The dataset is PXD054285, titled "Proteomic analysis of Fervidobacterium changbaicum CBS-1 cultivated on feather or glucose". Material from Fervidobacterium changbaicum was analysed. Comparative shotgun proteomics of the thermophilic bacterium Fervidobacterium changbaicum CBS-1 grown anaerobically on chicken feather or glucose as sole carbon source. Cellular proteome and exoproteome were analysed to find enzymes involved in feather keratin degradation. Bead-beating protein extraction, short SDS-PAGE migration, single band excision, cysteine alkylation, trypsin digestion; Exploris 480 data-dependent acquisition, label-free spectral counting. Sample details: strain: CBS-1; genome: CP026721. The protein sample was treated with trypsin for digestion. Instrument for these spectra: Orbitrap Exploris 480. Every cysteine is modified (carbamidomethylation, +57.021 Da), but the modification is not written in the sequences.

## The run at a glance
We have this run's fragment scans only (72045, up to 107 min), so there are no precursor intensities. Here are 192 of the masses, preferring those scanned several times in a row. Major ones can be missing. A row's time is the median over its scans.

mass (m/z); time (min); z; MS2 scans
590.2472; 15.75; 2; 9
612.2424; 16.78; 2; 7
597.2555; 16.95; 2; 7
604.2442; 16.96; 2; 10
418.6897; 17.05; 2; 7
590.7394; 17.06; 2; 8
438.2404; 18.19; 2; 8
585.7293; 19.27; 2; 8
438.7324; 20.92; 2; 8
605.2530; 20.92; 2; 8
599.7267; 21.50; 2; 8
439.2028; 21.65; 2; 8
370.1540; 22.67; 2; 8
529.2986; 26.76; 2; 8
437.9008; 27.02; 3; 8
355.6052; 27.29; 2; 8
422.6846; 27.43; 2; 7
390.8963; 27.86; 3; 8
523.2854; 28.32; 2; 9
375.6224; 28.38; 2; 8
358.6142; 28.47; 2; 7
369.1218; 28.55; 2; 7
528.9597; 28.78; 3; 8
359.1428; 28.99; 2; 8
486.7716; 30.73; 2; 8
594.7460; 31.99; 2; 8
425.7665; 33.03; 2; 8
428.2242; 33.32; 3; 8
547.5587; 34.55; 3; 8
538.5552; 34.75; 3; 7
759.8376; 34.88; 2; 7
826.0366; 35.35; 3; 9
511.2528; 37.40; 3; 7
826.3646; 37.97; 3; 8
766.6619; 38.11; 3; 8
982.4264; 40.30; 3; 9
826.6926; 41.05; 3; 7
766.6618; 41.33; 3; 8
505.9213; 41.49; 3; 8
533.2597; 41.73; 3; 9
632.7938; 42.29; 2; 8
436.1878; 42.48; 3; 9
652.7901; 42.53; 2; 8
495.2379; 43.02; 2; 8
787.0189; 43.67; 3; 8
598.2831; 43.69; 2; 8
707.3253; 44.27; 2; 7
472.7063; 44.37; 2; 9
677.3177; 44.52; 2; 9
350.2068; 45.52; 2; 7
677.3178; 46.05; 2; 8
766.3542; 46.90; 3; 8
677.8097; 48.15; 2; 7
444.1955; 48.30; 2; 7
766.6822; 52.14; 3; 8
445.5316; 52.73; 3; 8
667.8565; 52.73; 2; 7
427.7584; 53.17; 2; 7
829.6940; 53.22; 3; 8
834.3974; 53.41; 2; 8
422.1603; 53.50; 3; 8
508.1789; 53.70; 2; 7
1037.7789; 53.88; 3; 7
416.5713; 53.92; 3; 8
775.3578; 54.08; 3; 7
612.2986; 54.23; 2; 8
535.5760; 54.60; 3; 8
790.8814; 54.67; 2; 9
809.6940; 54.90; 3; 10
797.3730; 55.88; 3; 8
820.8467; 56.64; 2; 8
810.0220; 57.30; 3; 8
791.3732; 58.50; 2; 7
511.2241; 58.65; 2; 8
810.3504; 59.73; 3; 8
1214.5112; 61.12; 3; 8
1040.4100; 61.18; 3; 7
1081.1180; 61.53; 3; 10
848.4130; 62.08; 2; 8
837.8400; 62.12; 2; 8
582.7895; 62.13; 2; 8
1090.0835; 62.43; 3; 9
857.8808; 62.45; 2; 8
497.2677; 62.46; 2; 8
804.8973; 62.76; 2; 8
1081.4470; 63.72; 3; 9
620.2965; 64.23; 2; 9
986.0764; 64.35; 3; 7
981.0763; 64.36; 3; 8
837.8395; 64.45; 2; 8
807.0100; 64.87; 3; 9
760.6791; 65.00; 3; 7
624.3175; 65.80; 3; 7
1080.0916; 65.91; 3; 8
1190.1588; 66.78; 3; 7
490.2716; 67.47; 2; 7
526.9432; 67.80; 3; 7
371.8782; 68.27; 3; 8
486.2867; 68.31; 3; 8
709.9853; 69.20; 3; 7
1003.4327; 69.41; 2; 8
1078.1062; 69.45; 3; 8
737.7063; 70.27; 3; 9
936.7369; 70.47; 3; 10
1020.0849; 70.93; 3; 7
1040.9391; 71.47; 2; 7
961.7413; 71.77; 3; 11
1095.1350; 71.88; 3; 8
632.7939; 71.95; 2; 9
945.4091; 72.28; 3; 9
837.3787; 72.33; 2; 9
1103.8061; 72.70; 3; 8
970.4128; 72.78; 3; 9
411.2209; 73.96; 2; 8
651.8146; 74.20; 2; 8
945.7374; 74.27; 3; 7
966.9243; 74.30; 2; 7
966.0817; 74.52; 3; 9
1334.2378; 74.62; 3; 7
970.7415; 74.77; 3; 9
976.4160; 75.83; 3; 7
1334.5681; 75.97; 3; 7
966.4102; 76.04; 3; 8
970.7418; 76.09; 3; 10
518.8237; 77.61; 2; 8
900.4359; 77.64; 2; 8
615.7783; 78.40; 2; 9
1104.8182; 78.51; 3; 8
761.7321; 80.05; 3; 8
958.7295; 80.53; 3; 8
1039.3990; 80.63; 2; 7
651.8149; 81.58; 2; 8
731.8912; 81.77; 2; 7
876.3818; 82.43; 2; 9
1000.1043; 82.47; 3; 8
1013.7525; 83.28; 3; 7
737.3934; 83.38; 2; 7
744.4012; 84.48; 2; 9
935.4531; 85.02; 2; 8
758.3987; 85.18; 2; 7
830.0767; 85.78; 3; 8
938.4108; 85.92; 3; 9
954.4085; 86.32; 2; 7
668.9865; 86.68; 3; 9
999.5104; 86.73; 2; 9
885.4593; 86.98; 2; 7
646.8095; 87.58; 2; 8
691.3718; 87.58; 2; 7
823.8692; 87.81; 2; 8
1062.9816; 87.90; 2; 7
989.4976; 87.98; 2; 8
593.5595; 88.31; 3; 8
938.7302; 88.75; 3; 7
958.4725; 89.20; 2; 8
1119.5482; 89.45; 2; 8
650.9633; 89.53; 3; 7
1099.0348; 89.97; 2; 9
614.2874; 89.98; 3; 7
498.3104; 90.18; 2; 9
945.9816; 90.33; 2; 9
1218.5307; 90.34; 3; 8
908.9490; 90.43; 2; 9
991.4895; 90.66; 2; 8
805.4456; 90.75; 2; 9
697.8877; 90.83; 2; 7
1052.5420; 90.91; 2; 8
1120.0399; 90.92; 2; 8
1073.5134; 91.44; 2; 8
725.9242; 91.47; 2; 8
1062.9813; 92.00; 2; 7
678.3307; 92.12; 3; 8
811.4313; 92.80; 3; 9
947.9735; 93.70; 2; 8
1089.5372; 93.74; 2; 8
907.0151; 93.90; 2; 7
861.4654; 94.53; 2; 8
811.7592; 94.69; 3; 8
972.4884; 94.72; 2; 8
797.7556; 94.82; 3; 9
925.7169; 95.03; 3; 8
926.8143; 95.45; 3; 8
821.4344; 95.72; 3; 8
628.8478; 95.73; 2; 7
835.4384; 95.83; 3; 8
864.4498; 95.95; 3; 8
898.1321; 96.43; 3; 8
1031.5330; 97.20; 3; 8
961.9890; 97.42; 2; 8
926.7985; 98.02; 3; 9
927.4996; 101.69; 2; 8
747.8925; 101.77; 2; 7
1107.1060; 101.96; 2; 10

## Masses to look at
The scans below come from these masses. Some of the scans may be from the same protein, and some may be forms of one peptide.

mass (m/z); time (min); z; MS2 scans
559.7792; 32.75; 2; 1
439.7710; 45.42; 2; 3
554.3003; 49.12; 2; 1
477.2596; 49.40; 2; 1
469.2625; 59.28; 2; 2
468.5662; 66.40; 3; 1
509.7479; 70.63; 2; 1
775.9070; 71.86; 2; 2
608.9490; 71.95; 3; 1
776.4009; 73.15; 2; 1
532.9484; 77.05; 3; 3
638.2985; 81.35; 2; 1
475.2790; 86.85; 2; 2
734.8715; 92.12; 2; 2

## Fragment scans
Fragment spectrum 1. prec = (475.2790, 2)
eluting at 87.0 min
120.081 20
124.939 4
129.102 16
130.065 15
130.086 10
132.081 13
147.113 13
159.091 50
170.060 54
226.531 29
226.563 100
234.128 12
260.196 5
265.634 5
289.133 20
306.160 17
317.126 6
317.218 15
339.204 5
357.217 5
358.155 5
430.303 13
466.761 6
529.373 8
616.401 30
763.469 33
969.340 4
Candidate: WFSVLGLK
Match confidence: almost certain, 99%
Other possibilities: none
From: 2-C-methyl-D-erythritol 2,4-cyclodiphosphate synthase (ispF, A0AAE5XCH9)
Peak annotations:
147.113,y1
260.196,y2
317.218,y3
430.303,y4
529.373,y5
616.401,y6
763.469,y7
129.102,y1-18
130.086,y1-17
306.160,a2
466.761,precursor-17^2
120.081,imm F
159.091,imm W

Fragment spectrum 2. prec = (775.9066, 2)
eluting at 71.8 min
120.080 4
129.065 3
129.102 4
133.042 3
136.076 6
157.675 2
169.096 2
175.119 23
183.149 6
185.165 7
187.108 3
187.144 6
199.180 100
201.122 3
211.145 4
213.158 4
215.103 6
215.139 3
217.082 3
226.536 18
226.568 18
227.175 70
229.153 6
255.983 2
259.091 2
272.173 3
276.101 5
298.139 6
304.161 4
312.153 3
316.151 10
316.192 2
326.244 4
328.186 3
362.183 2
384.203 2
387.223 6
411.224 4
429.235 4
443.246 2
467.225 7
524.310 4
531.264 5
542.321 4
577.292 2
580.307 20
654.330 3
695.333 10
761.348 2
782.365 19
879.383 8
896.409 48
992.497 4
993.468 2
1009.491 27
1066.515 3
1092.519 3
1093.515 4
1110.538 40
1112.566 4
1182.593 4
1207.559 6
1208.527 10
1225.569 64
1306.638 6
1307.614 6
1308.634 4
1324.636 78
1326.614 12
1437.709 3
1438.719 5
Candidate: IIVDTLNSDLYER
Match confidence: almost certain, 99%
Other possibilities: none
From: 2-C-methyl-D-erythritol 2,4-cyclodiphosphate synthase (ispF, A0AAE5XCH9)
Peak annotations:
175.119,y1
304.161,y2
467.225,y3
580.307,y4
695.333,y5
782.365,y6
896.409,y7
1009.491,y8
1110.538,y9
1225.569,y10
1324.636,y11
1437.709,y12
227.175,b2
326.244,b3
542.321,b5
879.383,y7-17
1092.519,y9-18
1093.515,y9-17
1207.559,y10-18
1208.527,y10-17
1306.638,y11-18
1307.614,y11-17
524.310,b5-18
199.180,a2
185.165,IV-28 internal
187.108,VD-28 internal
187.144,TL-28 internal
213.158,IV internal
215.103,VD internal
215.139,TL internal
217.082,DT internal
298.139,VDT-18 internal
316.151,VDT internal
328.186,IVD internal
429.235,IVDT internal
136.076,imm Y
1438.719,y12+i

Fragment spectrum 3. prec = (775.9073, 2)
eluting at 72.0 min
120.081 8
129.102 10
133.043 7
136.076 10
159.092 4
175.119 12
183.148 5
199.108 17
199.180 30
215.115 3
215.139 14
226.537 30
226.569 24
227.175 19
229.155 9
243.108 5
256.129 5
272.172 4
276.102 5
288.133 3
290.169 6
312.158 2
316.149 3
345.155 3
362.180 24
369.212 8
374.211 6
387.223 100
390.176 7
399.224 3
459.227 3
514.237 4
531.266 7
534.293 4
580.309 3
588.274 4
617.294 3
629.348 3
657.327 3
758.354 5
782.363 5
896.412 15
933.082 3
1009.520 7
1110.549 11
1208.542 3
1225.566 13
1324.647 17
Same precursor as scan 2 and at about the same time. Recurring here: scan 2's b2, y1, y4, y6, y7, y9, y10 and y11.
Candidate: IIVDTLNSDLYER
Match confidence: almost certain, 99%
Other possibilities: none
From: 2-C-methyl-D-erythritol 2,4-cyclodiphosphate synthase (ispF, A0AAE5XCH9)
Peak annotations:
175.119,y1
580.309,y4
782.363,y6
896.412,y7
1110.549,y9
1225.566,y10
1324.647,y11
227.175,b2
1208.542,y10-17
199.180,a2
316.149,VDT internal
136.076,imm Y

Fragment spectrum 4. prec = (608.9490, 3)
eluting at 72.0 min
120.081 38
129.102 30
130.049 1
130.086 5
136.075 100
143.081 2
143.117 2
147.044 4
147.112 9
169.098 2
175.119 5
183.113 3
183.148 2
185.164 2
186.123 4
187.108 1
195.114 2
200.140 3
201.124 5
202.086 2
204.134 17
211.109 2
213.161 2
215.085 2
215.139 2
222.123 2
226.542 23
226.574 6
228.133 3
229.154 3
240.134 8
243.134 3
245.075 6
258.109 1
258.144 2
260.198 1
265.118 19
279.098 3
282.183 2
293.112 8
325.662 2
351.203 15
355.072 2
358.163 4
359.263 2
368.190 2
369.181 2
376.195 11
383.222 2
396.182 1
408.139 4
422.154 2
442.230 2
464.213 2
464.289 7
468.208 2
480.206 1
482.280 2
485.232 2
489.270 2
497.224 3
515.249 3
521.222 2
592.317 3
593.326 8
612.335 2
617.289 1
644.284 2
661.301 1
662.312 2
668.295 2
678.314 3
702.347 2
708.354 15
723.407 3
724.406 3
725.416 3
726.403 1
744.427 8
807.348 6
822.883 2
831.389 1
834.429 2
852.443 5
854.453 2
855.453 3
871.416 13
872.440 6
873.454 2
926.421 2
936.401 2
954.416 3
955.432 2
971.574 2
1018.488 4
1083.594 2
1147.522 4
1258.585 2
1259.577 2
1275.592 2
Candidate: YEEKQEFYDELFGK
Match confidence: almost certain, 99%
Other possibilities: none
From: 2-C-methyl-D-erythritol 2,4-cyclodiphosphate synthase (ispF, A0AAE5XCH9)
Peak annotations:
147.112,y1
204.134,y2
351.203,y3
464.289,y4
593.326,y5
708.354,y6
871.416,y7
1018.488,y8
1147.522,y9
1275.592,y10
702.347,y11^2
831.389,y13^2
293.112,b2
422.154,b3
678.314,b5
807.348,b6
954.416,b7
129.102,y1-18
130.086,y1-17
186.123,y2-18
187.108,y2-17
822.883,y13-17^2
936.401,b7-18
265.118,a2
926.421,a7
215.139,EL-28 internal
240.134,EK-18 internal
243.134,EL internal
245.075,DE internal
258.109,QE internal
258.144,EK internal
279.098,YD internal
408.139,YDE internal
521.222,YDEL internal
120.081,imm F
136.075,imm Y

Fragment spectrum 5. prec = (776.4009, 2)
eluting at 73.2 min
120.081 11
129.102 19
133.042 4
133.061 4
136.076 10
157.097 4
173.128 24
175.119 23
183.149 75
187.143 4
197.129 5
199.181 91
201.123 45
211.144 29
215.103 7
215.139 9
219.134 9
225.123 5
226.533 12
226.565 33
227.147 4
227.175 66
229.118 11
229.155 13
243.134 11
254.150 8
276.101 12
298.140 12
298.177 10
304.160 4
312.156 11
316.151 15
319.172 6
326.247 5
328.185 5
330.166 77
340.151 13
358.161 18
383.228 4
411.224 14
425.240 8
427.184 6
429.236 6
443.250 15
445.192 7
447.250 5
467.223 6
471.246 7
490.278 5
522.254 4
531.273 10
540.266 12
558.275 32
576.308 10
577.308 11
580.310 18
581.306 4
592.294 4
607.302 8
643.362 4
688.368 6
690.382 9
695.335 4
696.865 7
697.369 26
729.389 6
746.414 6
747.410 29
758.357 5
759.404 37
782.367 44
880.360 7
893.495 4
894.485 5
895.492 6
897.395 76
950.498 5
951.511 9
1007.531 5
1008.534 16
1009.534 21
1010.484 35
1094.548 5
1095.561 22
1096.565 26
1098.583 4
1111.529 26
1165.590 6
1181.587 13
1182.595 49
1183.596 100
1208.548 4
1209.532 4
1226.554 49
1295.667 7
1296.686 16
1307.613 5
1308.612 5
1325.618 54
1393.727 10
Relative to scan 3, the neutral mass is about 0.99 Da heavier. Recurring here: that scan's b2, y1, y4 and y6. Moved by the same mass: scan 3's y7 to 897.395, y9 to 1111.529, y10 to 1226.554, y11 to 1325.618.
Candidate: IIVDTLN(deam)SDLYER
Match confidence: almost certain, 99%
Other possibilities: none
From: 2-C-methyl-D-erythritol 2,4-cyclodiphosphate synthase (ispF, A0AAE5XCH9)
Peak annotations:
175.119,y1
304.160,y2
467.223,y3
580.310,y4
695.335,y5
782.367,y6
897.395,y7
1010.484,y8
1111.529,y9
1226.554,y10
1325.618,y11
227.175,b2
326.247,b3
880.360,y7-17
1208.548,y10-18
1209.532,y10-17
1307.613,y11-18
199.181,a2
298.140,VDT-18 internal
312.156,DTL-18 internal
316.151,VDT internal
328.185,IVD internal
330.166,DTL internal
429.236,IVDT internal
445.192,DTLN(deam) internal
136.076,imm Y
1308.612,y11-18+i

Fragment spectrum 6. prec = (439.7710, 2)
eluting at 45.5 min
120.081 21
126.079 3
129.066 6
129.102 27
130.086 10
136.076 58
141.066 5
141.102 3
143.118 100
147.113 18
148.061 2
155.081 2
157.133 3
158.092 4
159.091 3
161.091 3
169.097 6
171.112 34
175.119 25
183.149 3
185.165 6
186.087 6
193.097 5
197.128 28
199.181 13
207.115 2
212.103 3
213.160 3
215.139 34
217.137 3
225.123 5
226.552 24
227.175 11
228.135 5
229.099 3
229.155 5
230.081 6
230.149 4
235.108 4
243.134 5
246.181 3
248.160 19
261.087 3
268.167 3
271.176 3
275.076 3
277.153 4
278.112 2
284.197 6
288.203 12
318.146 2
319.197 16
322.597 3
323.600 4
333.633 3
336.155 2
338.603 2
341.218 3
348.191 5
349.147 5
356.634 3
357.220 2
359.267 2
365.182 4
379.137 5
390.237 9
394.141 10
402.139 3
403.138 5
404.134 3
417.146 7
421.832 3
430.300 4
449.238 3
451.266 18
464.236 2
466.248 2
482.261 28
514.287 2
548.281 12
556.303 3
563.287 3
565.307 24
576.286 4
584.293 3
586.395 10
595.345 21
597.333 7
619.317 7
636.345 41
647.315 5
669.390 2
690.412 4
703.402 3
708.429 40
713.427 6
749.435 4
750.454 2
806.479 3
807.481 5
Candidate: AVLLYATK
Match confidence: almost certain, 99%
Other possibilities: none
From: 2-C-methyl-D-erythritol 2,4-cyclodiphosphate synthase (ispF, A0AAE5XCH9)
Peak annotations:
147.113,y1
248.160,y2
319.197,y3
482.261,y4
595.345,y5
708.429,y6
171.112,b2
284.197,b3
129.102,y1-18
130.086,y1-17
230.149,y2-18
690.412,y6-18
143.118,a2
318.146,YAT-18 internal
336.155,YAT internal
348.191,LYA internal
390.237,LLY internal
449.238,LYAT internal
136.076,imm Y
Likely interfering peptide: ELANYLR, charge 2, m/z 439.74; its peaks: y1 175.119, b2 243.134, y2 288.203, y3 451.266, y4 565.307, y5 636.345, y6 749.435

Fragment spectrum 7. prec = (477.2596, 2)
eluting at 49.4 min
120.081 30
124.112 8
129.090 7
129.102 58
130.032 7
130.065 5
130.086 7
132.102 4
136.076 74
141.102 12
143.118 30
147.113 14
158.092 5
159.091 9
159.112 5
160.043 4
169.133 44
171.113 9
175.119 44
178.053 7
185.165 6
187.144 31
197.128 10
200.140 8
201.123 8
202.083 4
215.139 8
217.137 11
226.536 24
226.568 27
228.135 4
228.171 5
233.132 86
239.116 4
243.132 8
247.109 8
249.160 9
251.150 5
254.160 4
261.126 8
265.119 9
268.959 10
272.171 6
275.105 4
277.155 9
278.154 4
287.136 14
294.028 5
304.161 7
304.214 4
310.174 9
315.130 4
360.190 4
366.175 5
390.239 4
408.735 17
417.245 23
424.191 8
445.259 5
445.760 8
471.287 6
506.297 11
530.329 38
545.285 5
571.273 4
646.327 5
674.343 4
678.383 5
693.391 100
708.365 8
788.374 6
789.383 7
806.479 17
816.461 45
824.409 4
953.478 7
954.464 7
Candidate: M(ox)IYIIER
Match confidence: almost certain, 99%
Other possibilities: none
From: 2-C-methyl-D-erythritol 2,4-cyclodiphosphate synthase (ispF, A0AAE5XCH9)
Peak annotations:
175.119,y1
304.161,y2
417.245,y3
530.329,y4
693.391,y5
806.479,y6
261.126,b2
424.191,b3
158.092,y1-17
287.136,y2-17
197.128,b2-64
360.190,b3-64
233.132,a2
445.259,precursor-64^2
390.239,IYI internal
136.076,imm Y

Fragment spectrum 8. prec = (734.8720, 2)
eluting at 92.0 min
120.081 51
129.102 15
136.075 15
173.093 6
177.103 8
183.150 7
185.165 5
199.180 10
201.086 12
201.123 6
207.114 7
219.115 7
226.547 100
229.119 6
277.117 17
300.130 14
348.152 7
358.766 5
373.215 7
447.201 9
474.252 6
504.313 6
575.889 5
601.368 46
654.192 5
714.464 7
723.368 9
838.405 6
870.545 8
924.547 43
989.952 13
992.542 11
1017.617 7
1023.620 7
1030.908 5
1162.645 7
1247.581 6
Candidate: EAFEYDIPPFIK
Match confidence: highly likely, 95%
Other possibilities: none
From: 2-C-methyl-D-erythritol 2,4-cyclodiphosphate synthase (ispF, A0AAE5XCH9)
Peak annotations:
504.313,y4
601.368,y5
714.464,y6
992.542,y8
201.086,b2
348.152,b3
129.102,y1-18
173.093,a2
120.081,imm F
136.075,imm Y

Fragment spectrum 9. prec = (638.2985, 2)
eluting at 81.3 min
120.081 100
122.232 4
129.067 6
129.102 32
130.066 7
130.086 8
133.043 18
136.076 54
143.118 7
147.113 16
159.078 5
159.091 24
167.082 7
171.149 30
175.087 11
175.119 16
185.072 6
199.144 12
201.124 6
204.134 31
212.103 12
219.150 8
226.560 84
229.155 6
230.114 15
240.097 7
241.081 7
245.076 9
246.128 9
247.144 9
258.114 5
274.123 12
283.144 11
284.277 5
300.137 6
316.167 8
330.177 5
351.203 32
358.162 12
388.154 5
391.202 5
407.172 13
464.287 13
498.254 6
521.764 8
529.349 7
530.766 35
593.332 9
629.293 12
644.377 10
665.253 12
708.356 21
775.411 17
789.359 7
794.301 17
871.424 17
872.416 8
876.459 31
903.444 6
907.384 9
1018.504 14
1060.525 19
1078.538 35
Against scan 4, this peptide measures about 549.24 Da lighter. Recurring here: scan 4's y1, y2, y3, y4, y5, y6 and y7.
Candidate: QEFYDELFGK
Match confidence: almost certain, 99%
Other possibilities: none
From: 2-C-methyl-D-erythritol 2,4-cyclodiphosphate synthase (ispF, A0AAE5XCH9)
Peak annotations:
147.113,y1
204.134,y2
351.203,y3
464.287,y4
593.332,y5
708.356,y6
871.424,y7
129.102,y1-18
130.086,y1-17
240.097,b2-18
241.081,b2-17
388.154,b3-17
665.253,b5-18
794.301,b6-18
907.384,b7-18
230.114,a2
629.293,precursor-18^2
358.162,DEL internal
120.081,imm F
136.076,imm Y

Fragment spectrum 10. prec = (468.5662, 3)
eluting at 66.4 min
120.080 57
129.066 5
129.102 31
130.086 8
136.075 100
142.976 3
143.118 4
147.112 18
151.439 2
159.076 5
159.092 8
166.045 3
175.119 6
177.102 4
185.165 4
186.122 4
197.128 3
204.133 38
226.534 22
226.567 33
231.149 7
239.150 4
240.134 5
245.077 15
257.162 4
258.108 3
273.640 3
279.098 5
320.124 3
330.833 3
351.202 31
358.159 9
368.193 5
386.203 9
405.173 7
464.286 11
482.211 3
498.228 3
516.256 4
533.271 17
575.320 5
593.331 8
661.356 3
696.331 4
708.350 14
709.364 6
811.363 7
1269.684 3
Compared with scan 9, the neutral mass is about 128.09 Da heavier. Shared peaks include scan 9's y1, y2, y3, y4, y5 and y6.
Candidate: KQEFYDELFGK
Match confidence: almost certain, 99%
Other possibilities: none
From: 2-C-methyl-D-erythritol 2,4-cyclodiphosphate synthase (ispF, A0AAE5XCH9)
Peak annotations:
147.112,y1
204.133,y2
351.202,y3
464.286,y4
593.331,y5
708.350,y6
257.162,b2
386.203,b3
533.271,b4
696.331,b5
811.363,b6
129.102,y1-18
130.086,y1-17
186.122,y2-18
575.320,y5-18
239.150,b2-18
240.134,b2-17
120.080,b2-18^2
368.193,b3-18
245.077,DE internal
258.108,QE internal
279.098,YD internal
358.159,DEL internal
405.173,QEF internal
136.075,imm Y

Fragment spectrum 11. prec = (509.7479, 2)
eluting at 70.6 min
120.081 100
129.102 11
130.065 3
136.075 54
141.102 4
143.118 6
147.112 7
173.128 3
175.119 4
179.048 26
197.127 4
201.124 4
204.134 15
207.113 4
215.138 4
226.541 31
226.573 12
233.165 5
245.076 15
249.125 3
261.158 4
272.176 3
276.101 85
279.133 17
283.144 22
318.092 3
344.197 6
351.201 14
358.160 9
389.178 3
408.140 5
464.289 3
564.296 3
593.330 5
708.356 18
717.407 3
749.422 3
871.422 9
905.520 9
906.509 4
Compared with scan 9, the neutral mass is about 257.10 Da lighter. Shared peaks include that scan's y1, y2, y3, y4, y5, y6 and y7.
Candidate: FYDELFGK
Match confidence: almost certain, 99%
Other possibilities: none
From: 2-C-methyl-D-erythritol 2,4-cyclodiphosphate synthase (ispF, A0AAE5XCH9)
Peak annotations:
147.112,y1
204.134,y2
351.201,y3
464.289,y4
593.330,y5
708.356,y6
871.422,y7
129.102,y1-18
283.144,a2
233.165,LF-28 internal
245.076,DE internal
261.158,LF internal
358.160,DEL internal
408.140,YDE internal
120.081,imm F
136.075,imm Y

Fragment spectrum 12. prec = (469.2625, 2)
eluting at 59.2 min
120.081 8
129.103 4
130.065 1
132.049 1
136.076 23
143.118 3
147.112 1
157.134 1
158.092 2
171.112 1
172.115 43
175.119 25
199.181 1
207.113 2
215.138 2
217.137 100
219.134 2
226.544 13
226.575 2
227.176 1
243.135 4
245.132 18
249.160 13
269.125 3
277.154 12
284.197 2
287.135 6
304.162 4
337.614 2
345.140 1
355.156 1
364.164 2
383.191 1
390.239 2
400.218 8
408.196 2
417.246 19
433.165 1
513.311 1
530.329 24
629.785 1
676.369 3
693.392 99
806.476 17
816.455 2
Against scan 7, the neutral mass is about 15.99 Da lighter. The peaks in common include scan 7's y1, y2, y3, y4, y5 and y6. Shifted by that mass: scan 7's b2 to 245.132, b3 to 408.196.
Candidate: MIYIIER
Match confidence: almost certain, 99%
Other possibilities: none
From: 2-C-methyl-D-erythritol 2,4-cyclodiphosphate synthase (ispF, A0AAE5XCH9)
Peak annotations:
175.119,y1
304.162,y2
417.246,y3
530.329,y4
693.392,y5
806.476,y6
245.132,b2
408.196,b3
158.092,y1-17
287.135,y2-17
400.218,y3-17
676.369,y5-17
217.137,a2
199.181,II-28 internal
215.138,IE-28 internal
227.176,II internal
243.135,IE internal
249.160,IY-28 internal
277.154,IY internal
390.239,IYI internal
136.076,imm Y

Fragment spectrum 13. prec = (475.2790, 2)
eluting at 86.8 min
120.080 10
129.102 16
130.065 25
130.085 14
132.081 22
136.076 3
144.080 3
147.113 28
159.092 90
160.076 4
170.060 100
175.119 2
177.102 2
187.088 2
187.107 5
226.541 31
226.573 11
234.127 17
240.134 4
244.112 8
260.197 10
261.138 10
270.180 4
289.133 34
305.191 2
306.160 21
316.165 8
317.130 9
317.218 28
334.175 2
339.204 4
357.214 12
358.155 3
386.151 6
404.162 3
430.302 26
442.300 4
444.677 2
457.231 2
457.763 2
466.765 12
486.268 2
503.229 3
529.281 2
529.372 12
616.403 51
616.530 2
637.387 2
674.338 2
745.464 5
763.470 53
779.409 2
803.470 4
The same precursor as scan 1 and at about the same time. Shared peaks include that scan's y1, y2, y3, y4, y5, y6 and y7.
Candidate: WFSVLGLK
Match confidence: almost certain, 99%
Other possibilities: none
From: 2-C-methyl-D-erythritol 2,4-cyclodiphosphate synthase (ispF, A0AAE5XCH9)
Peak annotations:
147.113,y1
260.197,y2
317.218,y3
430.302,y4
529.372,y5
616.403,y6
763.470,y7
129.102,y1-18
130.085,y1-17
745.464,y7-18
306.160,a2
466.765,precursor-17^2
187.107,SV internal
270.180,VLG internal
316.165,FSV-18 internal
334.175,FSV internal
357.214,SVLG internal
120.080,imm F
159.092,imm W

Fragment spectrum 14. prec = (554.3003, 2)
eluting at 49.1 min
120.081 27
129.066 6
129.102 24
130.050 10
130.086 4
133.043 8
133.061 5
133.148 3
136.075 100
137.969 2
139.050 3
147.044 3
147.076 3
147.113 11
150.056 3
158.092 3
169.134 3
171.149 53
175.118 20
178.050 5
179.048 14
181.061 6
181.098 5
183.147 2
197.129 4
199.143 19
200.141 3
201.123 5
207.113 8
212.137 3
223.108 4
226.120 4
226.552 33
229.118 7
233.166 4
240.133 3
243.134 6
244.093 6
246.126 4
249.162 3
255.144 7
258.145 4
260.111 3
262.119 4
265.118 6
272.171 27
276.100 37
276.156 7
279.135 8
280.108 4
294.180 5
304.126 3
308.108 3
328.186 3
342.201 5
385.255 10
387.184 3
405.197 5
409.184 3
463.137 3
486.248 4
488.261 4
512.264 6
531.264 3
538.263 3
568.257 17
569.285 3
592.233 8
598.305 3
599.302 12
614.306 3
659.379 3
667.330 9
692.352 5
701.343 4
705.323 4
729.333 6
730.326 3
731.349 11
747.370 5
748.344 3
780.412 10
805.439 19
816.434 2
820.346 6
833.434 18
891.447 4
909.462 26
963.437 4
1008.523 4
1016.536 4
Candidate: VVELVYEEK
Match confidence: almost certain, 99%
Other possibilities: none
From: 2-C-methyl-D-erythritol 2,4-cyclodiphosphate synthase (ispF, A0AAE5XCH9)
Peak annotations:
147.113,y1
276.156,y2
405.197,y3
568.257,y4
667.330,y5
780.412,y6
909.462,y7
1008.523,y8
199.143,b2
328.186,b3
129.102,y1-18
130.086,y1-17
258.145,y2-18
387.184,y3-18
891.447,y7-18
171.149,a2
342.201,VEL internal
136.075,imm Y

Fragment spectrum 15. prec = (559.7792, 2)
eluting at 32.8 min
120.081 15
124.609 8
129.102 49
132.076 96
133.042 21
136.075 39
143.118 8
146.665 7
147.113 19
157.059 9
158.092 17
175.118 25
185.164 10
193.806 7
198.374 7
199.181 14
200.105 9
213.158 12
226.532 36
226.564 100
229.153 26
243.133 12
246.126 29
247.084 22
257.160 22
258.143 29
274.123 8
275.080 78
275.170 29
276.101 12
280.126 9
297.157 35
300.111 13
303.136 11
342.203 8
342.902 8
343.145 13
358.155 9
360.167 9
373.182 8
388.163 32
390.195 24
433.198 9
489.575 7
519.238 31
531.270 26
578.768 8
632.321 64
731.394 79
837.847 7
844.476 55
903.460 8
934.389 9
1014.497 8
Candidate: NCIVLEDQK
Match confidence: almost certain, 99%
Other possibilities: none
From: 2-C-methyl-D-erythritol 2,4-cyclodiphosphate synthase (ispF, A0AAE5XCH9)
Peak annotations:
147.113,y1
275.170,y2
390.195,y3
519.238,y4
632.321,y5
731.394,y6
844.476,y7
275.080,b2
388.163,b3
129.102,y1-18
257.160,y2-18
258.143,y2-17
247.084,a2
360.167,a3
342.203,VLE internal
133.042,imm C(cam)

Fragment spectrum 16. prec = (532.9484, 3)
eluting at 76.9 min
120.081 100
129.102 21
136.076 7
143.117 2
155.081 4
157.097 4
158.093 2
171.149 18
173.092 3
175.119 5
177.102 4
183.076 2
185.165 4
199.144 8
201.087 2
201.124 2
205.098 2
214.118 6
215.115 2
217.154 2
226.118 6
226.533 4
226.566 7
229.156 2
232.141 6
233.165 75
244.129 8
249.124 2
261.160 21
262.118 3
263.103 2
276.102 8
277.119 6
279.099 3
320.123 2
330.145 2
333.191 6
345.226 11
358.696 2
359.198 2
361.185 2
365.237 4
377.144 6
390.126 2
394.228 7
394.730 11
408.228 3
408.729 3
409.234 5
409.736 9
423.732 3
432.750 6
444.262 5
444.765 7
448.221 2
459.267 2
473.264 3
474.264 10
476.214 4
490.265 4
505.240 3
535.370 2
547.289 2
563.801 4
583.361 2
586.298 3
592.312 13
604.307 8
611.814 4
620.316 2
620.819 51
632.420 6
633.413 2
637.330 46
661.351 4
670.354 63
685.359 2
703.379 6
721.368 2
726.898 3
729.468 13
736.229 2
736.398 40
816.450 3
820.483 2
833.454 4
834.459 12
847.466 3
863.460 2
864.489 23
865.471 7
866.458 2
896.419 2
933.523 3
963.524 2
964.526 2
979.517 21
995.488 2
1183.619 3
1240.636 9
Candidate: EAFEYDIPPFIKK
Match confidence: about even, 45%
Other possibilities: none
From: 2-C-methyl-D-erythritol 2,4-cyclodiphosphate synthase (ispF, A0AAE5XCH9), if the peptide is right
Peak annotations:
535.370,y4
632.420,y5
729.468,y6
365.237,y6^2
201.087,b2
129.102,y1-18
183.076,b2-18
330.145,b3-18
173.092,a2
120.081,imm F
136.076,imm Y

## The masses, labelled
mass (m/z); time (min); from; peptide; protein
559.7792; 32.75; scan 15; NCIVLEDQK; ispF
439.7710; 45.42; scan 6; AVLLYATK; ispF
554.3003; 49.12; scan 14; VVELVYEEK; ispF
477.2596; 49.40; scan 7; M(ox)IYIIER; ispF
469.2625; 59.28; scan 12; MIYIIER; ispF
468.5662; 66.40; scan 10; KQEFYDELFGK; ispF
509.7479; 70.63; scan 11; FYDELFGK; ispF
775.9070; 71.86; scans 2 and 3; IIVDTLNSDLYER; ispF
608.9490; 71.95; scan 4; YEEKQEFYDELFGK; ispF
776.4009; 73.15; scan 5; IIVDTLN(deam)SDLYER; ispF
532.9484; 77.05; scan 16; EAFEYDIPPFIKK (only a guess); ispF, if the peptide is right
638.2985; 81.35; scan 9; QEFYDELFGK; ispF
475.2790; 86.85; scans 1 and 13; WFSVLGLK; ispF
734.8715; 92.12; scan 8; EAFEYDIPPFIK; ispF

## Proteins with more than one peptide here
- Scans 1, 2, 3, 4, 5, 6, 7, 8, 9, 10, 11, 12, 13, 14 and 15: 11 peptides of 2-C-methyl-D-erythritol 2,4-cyclodiphosphate synthase (ispF, A0AAE5XCH9). These scans cover residues 14-32, 40-51, 53-61, 65-72, 82-89, 97-103 and 139-151 of its 326 residues. Scan 16 may belong here too.